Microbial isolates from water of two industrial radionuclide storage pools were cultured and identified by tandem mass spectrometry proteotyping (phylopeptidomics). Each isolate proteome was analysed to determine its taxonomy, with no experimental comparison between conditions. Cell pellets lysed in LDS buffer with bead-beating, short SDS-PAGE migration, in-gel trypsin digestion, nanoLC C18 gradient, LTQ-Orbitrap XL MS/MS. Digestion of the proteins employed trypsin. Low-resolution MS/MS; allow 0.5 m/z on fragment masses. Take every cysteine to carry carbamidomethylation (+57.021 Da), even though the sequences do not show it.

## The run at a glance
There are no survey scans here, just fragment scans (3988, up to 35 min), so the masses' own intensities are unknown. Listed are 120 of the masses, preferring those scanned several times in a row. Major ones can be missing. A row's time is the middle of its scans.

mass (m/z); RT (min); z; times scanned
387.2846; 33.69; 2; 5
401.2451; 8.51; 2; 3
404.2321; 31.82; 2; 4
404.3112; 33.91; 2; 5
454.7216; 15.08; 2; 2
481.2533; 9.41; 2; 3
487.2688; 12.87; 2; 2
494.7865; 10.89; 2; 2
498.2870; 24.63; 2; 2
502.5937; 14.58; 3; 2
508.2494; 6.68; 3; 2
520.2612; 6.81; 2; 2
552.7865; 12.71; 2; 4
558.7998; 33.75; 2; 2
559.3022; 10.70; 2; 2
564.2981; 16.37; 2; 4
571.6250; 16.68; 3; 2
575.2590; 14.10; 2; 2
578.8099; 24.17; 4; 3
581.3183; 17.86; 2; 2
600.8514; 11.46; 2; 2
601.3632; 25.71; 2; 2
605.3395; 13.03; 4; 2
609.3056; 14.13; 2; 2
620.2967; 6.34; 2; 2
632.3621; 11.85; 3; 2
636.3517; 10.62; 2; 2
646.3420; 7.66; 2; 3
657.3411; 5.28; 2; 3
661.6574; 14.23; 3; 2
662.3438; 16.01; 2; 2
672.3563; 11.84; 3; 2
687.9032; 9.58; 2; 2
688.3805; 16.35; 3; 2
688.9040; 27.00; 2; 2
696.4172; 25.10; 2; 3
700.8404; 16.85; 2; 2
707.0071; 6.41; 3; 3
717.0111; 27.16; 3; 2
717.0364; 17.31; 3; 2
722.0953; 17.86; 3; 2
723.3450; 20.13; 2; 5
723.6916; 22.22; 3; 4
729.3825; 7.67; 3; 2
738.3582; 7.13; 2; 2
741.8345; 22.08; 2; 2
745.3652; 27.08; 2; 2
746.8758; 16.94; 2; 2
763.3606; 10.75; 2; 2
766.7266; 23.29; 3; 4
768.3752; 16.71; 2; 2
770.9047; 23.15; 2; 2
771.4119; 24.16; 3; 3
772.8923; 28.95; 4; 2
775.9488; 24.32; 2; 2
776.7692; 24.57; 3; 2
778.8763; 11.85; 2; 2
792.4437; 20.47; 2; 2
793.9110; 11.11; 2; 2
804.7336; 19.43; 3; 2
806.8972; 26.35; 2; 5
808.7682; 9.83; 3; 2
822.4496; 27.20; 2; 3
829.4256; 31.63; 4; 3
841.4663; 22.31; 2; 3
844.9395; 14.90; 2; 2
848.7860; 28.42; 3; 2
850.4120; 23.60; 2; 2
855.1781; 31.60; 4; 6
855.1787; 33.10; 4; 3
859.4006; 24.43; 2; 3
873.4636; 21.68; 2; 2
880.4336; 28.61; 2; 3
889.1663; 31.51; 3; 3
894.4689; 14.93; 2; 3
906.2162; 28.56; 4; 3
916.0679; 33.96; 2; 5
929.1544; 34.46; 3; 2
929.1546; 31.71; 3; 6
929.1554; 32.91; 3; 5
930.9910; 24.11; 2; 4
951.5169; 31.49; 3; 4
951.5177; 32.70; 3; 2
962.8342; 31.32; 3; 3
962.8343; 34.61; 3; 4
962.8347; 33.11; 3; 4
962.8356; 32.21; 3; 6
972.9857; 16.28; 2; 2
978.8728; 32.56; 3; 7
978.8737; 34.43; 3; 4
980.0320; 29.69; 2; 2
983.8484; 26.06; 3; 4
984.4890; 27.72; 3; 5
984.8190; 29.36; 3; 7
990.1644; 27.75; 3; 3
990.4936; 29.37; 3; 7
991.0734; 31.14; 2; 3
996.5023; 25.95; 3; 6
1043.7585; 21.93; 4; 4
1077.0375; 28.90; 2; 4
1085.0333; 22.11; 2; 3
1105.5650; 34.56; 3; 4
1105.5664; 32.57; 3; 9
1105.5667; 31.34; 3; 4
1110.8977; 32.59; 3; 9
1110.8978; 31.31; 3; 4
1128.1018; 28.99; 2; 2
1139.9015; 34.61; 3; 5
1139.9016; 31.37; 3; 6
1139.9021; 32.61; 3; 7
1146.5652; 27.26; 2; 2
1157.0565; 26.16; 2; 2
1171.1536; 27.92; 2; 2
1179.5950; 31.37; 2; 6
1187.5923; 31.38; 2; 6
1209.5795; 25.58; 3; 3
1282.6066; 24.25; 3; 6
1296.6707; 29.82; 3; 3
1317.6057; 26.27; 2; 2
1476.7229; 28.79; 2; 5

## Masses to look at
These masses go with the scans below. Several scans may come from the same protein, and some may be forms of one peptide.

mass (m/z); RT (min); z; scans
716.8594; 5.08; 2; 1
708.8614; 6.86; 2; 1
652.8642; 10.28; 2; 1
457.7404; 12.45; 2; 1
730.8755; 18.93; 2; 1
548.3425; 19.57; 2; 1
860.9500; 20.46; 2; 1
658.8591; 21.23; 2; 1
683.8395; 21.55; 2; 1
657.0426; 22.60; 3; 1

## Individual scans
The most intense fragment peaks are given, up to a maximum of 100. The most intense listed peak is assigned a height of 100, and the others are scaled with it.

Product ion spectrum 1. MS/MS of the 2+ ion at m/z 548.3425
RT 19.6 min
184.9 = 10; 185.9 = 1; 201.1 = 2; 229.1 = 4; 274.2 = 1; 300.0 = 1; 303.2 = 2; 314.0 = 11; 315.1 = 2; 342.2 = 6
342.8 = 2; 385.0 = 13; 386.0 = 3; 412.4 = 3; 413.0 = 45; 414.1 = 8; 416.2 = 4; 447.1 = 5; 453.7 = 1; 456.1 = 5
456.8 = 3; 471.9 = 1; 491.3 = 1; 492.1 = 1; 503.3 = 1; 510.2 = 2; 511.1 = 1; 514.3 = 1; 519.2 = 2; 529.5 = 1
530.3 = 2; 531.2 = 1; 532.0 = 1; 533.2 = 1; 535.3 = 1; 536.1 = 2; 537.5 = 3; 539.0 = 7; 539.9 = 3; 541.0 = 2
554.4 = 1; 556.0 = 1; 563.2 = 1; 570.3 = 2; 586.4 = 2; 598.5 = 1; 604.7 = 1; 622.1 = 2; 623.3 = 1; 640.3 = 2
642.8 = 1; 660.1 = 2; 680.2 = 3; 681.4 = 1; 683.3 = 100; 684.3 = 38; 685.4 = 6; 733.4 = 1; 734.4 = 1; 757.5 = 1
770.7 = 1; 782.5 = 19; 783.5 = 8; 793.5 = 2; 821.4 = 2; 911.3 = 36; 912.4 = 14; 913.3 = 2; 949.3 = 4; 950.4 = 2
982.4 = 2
Labelled peaks: 416.2 = y4; 683.3 = y7 +PGI; 342.2 = y7^2; 782.5 = y8 +V; 911.3 = y9 +E; 456.1 = y9^2; 184.9 = b2 +LA; 314.0 = b3 +E; 413.0 = b4 +V; 510.2 = b5 +P; 680.2 = b7 +GI; 949.3 = b10 +IGV; 229.1 = y2-NH3; 447.1 = y9-H2O^2; 385.0 = a4; 414.1 = b4 iso1; 681.4 = b7 iso1; 684.3 = y7 iso1; 783.5 = y8 iso1; 912.4 = y9 iso1; 950.4 = b10 iso1
Peptide call: LAEVPGIIGVK, almost certain, 99%
Protein: 4-hydroxy-tetrahydrodipicolinate synthase (dapA_3, A0A1C0XJF8, Ralstonia pickettii)

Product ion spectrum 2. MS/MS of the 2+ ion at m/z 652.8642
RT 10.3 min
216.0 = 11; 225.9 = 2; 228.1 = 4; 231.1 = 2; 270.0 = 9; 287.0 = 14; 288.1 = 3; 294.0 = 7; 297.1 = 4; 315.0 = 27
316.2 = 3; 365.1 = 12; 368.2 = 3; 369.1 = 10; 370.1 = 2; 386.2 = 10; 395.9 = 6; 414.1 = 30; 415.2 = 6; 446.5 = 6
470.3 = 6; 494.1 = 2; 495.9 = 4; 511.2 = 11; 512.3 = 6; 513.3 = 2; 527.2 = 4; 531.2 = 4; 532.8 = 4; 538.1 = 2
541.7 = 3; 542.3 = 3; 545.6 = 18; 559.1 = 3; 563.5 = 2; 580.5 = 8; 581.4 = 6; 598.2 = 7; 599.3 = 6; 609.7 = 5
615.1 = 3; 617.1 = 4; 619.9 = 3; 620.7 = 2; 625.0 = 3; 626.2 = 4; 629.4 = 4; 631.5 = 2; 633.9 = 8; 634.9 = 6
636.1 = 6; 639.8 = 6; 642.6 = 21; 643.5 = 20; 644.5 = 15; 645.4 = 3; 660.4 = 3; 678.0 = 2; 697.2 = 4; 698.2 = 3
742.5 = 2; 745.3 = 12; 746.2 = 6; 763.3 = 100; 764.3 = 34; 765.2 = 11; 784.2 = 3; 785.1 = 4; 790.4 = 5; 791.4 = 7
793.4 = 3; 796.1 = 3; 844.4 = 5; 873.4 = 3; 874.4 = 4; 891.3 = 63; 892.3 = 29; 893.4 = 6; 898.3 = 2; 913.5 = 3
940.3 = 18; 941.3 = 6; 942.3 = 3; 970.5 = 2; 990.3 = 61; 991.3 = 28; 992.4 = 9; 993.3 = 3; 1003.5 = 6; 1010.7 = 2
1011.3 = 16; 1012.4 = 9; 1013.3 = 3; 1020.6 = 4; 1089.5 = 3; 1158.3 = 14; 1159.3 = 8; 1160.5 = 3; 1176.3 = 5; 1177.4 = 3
Labelled peaks: 294.0 = y2 +FK; 365.1 = y3 +A; 494.1 = y4 +E; 763.3 = y7 +PTA; 891.3 = y8 +K; 990.3 = y9 +V; 1089.5 = y10 +V; 545.6 = y10^2; 216.0 = b3 +SGA; 315.0 = b4 +V; 414.1 = b5 +V; 940.3 = b10; 1011.3 = b11 +A; 1158.3 = b12 +F; 745.3 = y7-H2O; 873.4 = y8-H2O; 297.1 = b4-H2O; 287.0 = a4; 386.2 = a5; 415.2 = b5 iso1; 764.3 = y7 iso1; 892.3 = y8 iso1; 941.3 = b10 iso1; 991.3 = y9 iso1; 1012.4 = b11 iso1; 1159.3 = b12 iso1
Peptide call: SGAVVKPTAEAFK, almost certain, 99%
Protein: Phosphate-binding protein PstS (pstS, A0A2P4RLB2, Ralstonia pickettii)

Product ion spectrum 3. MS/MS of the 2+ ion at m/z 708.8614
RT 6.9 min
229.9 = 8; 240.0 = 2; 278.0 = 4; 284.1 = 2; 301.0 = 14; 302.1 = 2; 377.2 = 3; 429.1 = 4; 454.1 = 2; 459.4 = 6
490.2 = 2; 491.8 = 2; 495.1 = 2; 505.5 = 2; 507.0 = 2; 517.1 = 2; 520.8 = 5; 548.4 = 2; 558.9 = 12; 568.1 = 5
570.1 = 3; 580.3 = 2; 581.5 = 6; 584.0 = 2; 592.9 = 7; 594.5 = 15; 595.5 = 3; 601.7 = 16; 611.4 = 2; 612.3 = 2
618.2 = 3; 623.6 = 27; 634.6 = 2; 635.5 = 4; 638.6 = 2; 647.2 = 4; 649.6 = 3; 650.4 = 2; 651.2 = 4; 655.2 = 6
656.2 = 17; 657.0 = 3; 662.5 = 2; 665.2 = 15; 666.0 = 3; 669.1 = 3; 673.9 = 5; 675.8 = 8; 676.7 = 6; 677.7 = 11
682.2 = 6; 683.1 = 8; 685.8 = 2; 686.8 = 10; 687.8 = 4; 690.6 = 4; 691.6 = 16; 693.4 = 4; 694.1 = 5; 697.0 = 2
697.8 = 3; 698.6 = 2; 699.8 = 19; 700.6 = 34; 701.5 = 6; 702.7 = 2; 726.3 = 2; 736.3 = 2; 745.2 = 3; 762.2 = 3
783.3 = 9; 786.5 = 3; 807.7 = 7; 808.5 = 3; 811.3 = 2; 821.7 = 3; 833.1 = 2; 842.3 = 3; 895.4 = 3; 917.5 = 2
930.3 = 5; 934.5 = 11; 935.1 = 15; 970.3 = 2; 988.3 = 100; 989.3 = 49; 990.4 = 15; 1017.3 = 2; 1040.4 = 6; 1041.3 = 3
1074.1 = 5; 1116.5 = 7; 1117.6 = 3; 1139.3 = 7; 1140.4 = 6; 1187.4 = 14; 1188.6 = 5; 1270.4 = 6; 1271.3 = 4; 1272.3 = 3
Labelled peaks: 278.0 = y2 +MK; 377.2 = y3 +V; 762.2 = y7; 988.3 = y9 +PE; 1116.5 = y10 +K; 558.9 = y10^2; 1187.4 = y11 +A; 594.5 = y11^2; 229.9 = b2 +TQ; 301.0 = b3 +A; 429.1 = b4 +K; 655.2 = b6 +PE; 783.3 = b7 +Q; 1040.4 = b10 +GAE; 1139.3 = b11 +V; 1270.4 = b12 +M; 745.2 = y7-NH3; 970.3 = y9-H2O; 699.8 = p-H2O^2; 700.6 = p-NH3^2; 989.3 = y9 iso1; 1041.3 = b10 iso1; 1117.6 = y10 iso1; 1140.4 = b11 iso1; 1188.6 = y11 iso1; 1271.3 = b12 iso1
Peptide call: TQAKPEQGAEVMK, almost certain, 99%
Protein: Phosphate-binding protein PstS (pstS, A0A2P4RLB2, Ralstonia pickettii)

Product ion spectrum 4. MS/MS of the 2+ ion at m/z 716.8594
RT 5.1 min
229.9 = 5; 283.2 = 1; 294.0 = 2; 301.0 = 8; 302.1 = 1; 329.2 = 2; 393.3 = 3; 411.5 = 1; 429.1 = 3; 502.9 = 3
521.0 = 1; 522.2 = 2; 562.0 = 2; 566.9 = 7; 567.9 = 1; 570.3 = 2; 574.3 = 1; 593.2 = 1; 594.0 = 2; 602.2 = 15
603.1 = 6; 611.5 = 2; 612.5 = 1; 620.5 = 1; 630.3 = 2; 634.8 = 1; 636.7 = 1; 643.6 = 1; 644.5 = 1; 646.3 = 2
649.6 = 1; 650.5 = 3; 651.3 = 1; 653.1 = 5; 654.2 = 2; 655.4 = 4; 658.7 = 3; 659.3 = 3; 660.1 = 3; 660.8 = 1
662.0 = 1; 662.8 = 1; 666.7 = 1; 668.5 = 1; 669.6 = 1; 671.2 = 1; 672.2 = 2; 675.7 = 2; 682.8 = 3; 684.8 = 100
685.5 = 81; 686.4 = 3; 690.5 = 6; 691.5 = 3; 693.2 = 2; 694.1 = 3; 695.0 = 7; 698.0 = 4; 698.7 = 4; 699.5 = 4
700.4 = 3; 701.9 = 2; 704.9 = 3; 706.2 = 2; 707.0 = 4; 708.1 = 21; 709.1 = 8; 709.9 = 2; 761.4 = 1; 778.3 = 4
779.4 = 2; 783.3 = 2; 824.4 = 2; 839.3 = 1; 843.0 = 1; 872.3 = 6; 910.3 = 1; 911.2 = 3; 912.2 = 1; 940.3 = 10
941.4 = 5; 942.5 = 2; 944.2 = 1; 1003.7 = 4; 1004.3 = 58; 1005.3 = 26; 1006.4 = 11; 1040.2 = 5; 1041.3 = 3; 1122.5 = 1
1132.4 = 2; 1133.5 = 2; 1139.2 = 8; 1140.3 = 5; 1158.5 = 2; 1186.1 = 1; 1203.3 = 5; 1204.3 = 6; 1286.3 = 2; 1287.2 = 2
Relative to scan 3, the neutral mass is about 16.00 Da heavier. Recurring here: that scan's b2, b3, b4, b7, b10 and b11. Moved by the same mass: scan 3's y2 to 294.0, y7 to 778.3, y9 to 1004.3, y10 to 1132.4, y11 to 1203.3.
Labelled peaks: 294.0 = y2 +M[+15.9949]K; 778.3 = y7; 1004.3 = y9 +PE; 1132.4 = y10 +K; 1203.3 = y11 +A; 602.2 = y11^2; 229.9 = b2 +TQ; 301.0 = b3 +A; 429.1 = b4 +K; 783.3 = b7 +PEQ; 911.2 = b9 +GA; 1040.2 = b10 +E; 1139.2 = b11 +V; 779.4 = y7 iso1; 912.2 = b9 iso1; 1005.3 = y9 iso1; 1041.3 = b10 iso1; 1140.3 = b11 iso1
Peptide call: TQAKPEQGAEVM[+15.9949]K, almost certain, 99%
Protein: Phosphate-binding protein PstS (pstS, A0A2P4RLB2, Ralstonia pickettii)

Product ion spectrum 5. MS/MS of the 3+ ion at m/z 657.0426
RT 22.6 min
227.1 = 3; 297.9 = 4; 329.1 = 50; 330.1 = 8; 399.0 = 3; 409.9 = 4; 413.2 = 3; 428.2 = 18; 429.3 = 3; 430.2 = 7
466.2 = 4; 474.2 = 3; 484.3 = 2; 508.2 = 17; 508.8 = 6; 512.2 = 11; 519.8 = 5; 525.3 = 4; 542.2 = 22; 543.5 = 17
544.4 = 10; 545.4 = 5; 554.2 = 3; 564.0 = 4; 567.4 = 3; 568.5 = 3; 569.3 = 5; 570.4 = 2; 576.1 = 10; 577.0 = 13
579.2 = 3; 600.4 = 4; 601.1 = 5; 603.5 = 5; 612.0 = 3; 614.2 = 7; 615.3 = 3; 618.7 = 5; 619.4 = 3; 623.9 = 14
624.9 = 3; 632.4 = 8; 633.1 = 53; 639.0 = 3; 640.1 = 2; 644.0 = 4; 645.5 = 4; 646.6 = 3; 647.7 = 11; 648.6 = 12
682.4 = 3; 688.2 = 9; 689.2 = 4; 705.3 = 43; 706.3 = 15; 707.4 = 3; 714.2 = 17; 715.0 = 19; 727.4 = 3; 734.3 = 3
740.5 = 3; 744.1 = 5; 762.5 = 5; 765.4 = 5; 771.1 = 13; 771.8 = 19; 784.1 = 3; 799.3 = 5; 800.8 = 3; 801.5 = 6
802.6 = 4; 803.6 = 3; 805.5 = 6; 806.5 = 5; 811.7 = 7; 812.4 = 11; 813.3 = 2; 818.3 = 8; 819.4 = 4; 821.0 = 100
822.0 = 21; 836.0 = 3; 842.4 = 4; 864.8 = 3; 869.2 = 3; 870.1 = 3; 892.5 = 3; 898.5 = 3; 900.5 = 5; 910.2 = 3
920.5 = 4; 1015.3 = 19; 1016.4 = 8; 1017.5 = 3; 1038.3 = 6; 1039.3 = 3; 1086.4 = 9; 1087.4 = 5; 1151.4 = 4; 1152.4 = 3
Labelled peaks: 329.1 = y3 +PGR; 542.2 = y5 +NV; 705.3 = y6 +Y; 818.3 = y7 +L; 614.2 = b6; 842.4 = b8 +DL; 576.1 = b11^2 +PVI; 633.1 = b12^2 +L; 821.0 = b15^2 +YNV; 623.9 = b12-H2O^2; 428.2 = y4 or b4; 771.8 = y14^2 or b14^2; 812.4 = b15-NH3^2 or b15-H2O^2; 615.3 = b6 iso1; 706.3 = y6 iso1; 819.4 = y7 iso1
Peptide call: KVAESVDLPVILYNVPGR, almost certain, 99%
Protein: 4-hydroxy-tetrahydrodipicolinate synthase (dapA_3, A0A1C0XJF8, Ralstonia pickettii)

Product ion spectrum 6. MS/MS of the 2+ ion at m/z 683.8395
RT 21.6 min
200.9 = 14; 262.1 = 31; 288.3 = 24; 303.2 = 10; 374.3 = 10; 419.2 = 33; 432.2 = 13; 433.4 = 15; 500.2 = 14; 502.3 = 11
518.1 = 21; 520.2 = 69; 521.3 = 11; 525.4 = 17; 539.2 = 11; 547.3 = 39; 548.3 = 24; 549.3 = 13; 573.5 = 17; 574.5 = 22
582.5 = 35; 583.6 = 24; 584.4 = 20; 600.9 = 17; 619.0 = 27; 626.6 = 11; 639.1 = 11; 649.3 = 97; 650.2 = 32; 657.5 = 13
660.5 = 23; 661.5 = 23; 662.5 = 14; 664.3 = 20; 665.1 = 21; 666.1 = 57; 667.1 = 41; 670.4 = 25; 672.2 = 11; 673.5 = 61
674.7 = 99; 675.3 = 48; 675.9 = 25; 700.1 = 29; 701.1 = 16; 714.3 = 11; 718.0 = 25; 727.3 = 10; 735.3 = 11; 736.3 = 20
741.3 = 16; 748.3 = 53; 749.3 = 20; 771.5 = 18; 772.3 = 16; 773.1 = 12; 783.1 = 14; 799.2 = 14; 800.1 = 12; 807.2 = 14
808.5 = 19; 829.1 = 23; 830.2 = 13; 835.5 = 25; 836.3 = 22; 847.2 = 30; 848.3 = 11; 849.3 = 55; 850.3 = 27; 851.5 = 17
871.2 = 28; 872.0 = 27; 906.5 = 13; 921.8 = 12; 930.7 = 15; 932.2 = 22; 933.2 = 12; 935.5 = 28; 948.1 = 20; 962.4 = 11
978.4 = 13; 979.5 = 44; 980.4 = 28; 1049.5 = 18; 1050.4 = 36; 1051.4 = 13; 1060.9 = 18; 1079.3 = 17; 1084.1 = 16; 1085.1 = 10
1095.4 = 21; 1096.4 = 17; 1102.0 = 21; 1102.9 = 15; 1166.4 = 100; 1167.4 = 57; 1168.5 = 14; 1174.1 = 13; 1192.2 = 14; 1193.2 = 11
Labelled peaks: 419.2 = y3 +MLR; 520.2 = y4 +T; 649.3 = y5 +E; 748.3 = y6 +V; 849.3 = y7 +T; 980.4 = y8 +M; 1095.4 = y9 +D; 1166.4 = y10 +A; 518.1 = b5; 847.2 = b8 +TVE; 962.4 = y8-H2O; 500.2 = b5-H2O; 674.7 = p-H2O^2; 521.3 = y4 iso1; 650.2 = y5 iso1; 749.3 = y6 iso1; 848.3 = b8 iso1; 850.3 = y7 iso1; 1096.4 = y9 iso1; 1167.4 = y10 iso1
Peptide call: TVADMTVETMLR, almost certain, 99%
Protein: 4-hydroxy-tetrahydrodipicolinate synthase (dapA_3, A0A1C0XJF8, Ralstonia pickettii)

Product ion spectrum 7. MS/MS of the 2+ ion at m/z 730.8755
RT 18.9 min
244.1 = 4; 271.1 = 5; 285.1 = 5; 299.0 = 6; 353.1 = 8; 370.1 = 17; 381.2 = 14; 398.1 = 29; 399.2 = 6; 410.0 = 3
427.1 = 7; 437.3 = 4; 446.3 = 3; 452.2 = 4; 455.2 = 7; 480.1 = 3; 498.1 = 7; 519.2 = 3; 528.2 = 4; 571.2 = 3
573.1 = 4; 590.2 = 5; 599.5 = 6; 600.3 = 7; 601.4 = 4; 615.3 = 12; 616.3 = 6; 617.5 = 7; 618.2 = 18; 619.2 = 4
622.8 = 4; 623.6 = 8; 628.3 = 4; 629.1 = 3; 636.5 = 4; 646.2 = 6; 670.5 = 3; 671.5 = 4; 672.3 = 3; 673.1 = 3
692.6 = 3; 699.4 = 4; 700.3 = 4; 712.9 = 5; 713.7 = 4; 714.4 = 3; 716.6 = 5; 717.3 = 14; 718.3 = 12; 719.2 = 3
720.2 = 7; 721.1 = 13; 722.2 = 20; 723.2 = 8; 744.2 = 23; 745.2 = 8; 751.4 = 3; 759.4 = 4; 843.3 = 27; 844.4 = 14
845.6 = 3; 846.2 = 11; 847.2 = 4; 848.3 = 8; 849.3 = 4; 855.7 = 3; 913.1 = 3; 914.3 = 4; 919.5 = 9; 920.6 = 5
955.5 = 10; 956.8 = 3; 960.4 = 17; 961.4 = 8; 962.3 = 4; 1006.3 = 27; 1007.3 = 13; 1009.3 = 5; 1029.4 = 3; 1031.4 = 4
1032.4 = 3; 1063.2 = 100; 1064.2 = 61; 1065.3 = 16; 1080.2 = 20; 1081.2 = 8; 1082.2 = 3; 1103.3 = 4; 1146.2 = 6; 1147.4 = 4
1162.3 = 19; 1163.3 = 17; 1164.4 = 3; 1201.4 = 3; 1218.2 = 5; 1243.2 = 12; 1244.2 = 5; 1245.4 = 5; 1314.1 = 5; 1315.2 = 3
Labelled peaks: 381.2 = y3 +YAK; 452.2 = y4 +A; 615.3 = y5 +Y; 744.2 = y6 +E; 843.3 = y7 +V; 1006.3 = y8 +Y; 1063.2 = y9 +G; 1162.3 = y10 +V; 299.0 = b4; 398.1 = b5 +V; 455.2 = b6 +G; 618.2 = b7 +Y; 717.3 = b8 +V; 846.2 = b9 +E; 1009.3 = b10 +Y; 1080.2 = b11 +A; 600.3 = b7-H2O; 370.1 = a5; 427.1 = a6; 399.2 = b5 iso1; 616.3 = y5 iso1; 619.2 = b7 iso1; 745.2 = y6 iso1; 844.4 = y7 iso1; 847.2 = b9 iso1; 1007.3 = y8 iso1; 1064.2 = y9 iso1; 1081.2 = b11 iso1; 1163.3 = y10 iso1
Peptide call: LGGAVGYVEYAYAK, almost certain, 99%
Protein: Phosphate-binding protein PstS (pstS, A0A2P4RLB2, Ralstonia pickettii)

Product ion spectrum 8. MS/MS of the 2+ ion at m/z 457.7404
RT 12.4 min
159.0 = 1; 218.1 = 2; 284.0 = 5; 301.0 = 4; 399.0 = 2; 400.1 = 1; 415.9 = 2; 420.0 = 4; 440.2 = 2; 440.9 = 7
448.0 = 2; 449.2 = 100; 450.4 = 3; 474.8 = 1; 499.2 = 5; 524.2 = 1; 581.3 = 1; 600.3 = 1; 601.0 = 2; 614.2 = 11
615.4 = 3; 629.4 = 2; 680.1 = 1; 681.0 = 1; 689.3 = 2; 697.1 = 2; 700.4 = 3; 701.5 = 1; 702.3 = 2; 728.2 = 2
Labelled peaks: 218.1 = y2 +AK; 499.2 = y5 +PAI; 614.2 = y6 +D; 728.2 = y7 +N; 301.0 = b2 +WN; 415.9 = b3 +D; 697.1 = b6 +PAI; 284.0 = b2-NH3; 399.0 = b3-NH3; 615.4 = y6 iso1
Peptide call: WNDPAIAK, almost certain, 98%
Protein: Phosphate-binding protein PstS (pstS, A0A2P4RLB2, Ralstonia pickettii)

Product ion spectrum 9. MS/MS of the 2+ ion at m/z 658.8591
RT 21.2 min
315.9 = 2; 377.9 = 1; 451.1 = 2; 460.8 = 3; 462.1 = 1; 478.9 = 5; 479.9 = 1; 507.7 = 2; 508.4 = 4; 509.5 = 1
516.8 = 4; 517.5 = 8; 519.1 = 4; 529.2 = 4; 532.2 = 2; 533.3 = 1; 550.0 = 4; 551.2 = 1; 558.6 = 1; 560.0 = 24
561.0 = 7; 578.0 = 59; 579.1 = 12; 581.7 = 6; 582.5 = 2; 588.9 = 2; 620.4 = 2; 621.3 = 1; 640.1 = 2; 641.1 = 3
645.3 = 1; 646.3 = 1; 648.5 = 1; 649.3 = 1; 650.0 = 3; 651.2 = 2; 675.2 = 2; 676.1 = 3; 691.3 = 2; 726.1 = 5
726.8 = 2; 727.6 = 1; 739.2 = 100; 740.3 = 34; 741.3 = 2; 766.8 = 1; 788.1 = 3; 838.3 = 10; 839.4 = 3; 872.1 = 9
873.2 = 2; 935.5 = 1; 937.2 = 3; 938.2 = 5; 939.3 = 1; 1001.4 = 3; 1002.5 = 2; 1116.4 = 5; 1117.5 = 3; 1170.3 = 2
Labelled peaks: 529.2 = y5; 739.2 = y7 +PL; 838.3 = y8 +V; 1001.4 = y9 +Y; 1116.4 = y10 +D; 315.9 = b3 +SLD; 478.9 = b4 +Y; 578.0 = b5 +V; 788.1 = b7 +PL; 560.0 = b5-H2O; 451.1 = a4; 550.0 = a5; 479.9 = b4 iso1; 561.0 = b5-H2O iso1; 579.1 = b5 iso1; 740.3 = y7 iso1; 839.4 = y8 iso1; 1002.5 = y9 iso1; 1117.5 = y10 iso1
Peptide call: SLDYVPLPDAVK, almost certain, 99%
Protein: Phosphate-binding protein PstS (pstS, A0A2P4RLB2, Ralstonia pickettii)

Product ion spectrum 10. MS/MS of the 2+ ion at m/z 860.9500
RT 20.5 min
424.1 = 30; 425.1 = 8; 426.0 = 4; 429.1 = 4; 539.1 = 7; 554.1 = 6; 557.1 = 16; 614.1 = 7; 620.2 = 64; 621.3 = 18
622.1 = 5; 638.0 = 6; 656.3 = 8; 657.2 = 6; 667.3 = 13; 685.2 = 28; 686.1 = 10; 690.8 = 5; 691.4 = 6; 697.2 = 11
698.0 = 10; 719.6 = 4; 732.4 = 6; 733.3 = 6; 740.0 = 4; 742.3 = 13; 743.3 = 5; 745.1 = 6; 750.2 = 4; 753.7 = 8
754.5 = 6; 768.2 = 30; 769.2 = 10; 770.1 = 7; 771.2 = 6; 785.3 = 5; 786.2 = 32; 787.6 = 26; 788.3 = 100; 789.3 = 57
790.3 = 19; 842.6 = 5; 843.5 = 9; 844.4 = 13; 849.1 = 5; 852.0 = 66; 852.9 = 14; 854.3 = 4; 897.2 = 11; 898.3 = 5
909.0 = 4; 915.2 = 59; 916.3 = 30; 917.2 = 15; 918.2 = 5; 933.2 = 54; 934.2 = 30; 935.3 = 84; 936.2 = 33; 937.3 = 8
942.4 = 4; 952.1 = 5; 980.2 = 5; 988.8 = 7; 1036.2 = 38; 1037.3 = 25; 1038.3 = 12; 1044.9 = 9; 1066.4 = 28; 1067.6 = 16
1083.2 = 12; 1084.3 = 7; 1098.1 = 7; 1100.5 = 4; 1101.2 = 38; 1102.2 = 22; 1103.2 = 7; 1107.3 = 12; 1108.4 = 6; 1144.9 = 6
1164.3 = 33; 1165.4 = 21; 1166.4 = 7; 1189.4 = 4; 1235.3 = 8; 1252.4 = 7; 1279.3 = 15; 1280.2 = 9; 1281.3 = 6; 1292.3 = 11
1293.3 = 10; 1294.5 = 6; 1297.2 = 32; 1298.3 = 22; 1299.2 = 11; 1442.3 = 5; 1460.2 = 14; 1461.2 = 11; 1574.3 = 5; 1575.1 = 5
Labelled peaks: 424.1 = y3 +YNK; 620.2 = y5 +PV; 788.3 = y7 +PA; 935.3 = y8 +F; 1036.2 = y9 +T; 1107.3 = y10 +A; 554.1 = y10^2; 1164.3 = y11 +G; 1235.3 = y12 +A; 1292.3 = y13 +G; 697.2 = y14^2 +T; 753.7 = y15^2 +I; 429.1 = b4; 557.1 = b6 +GA; 614.1 = b7 +G; 685.2 = b8 +A; 786.2 = b9 +T; 933.2 = b10 +F; 1101.2 = b12 +PA; 539.1 = b6-H2O; 768.2 = b9-H2O; 915.2 = b10-H2O; 852.0 = p-H2O^2; 425.1 = y3 iso1; 621.3 = y5 iso1; 686.1 = b8 iso1; 769.2 = b9-H2O iso1; 789.3 = y7 iso1; 916.3 = b10-H2O iso1; 934.2 = b10 iso1; 936.2 = y8 iso1; 1037.3 = y9 iso1; 1102.2 = b12 iso1; 1108.4 = y10 iso1; 1165.4 = y11 iso1; 1293.3 = y13 iso1
Peptide call: VDITGAGATFPAPVYNK, almost certain, 99%
Protein: Phosphate-binding protein PstS (pstS, A0A2P4RLB2, Ralstonia pickettii)

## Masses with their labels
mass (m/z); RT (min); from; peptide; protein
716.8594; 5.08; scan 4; TQAKPEQGAEVM[+15.9949]K; pstS
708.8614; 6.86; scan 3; TQAKPEQGAEVMK; pstS
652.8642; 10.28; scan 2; SGAVVKPTAEAFK; pstS
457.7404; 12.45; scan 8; WNDPAIAK; pstS
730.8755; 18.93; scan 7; LGGAVGYVEYAYAK; pstS
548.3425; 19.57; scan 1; LAEVPGIIGVK; 4-hydroxy-tetrahydrodipicolinate synthase (A0A1C0XJF8)
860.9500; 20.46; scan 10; VDITGAGATFPAPVYNK; pstS
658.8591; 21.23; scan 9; SLDYVPLPDAVK; pstS
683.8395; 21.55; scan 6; TVADMTVETMLR; 4-hydroxy-tetrahydrodipicolinate synthase (A0A1C0XJF8)
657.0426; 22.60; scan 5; KVAESVDLPVILYNVPGR; 4-hydroxy-tetrahydrodipicolinate synthase (A0A1C0XJF8)

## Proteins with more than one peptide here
- Scans 1, 5 and 6: 3 peptides of 4-hydroxy-tetrahydrodipicolinate synthase (dapA_3, A0A1C0XJF8, Ralstonia pickettii). These scans cover residues 123-163 of its 294 residues.
- Scans 2, 3, 4, 7, 8, 9 and 10: 6 peptides of Phosphate-binding protein PstS (pstS, A0A2P4RLB2, Ralstonia pickettii). These scans cover residues 23-39, 132-139, 208-221, 234-246, 284-296 and 311-322 of its 343 residues.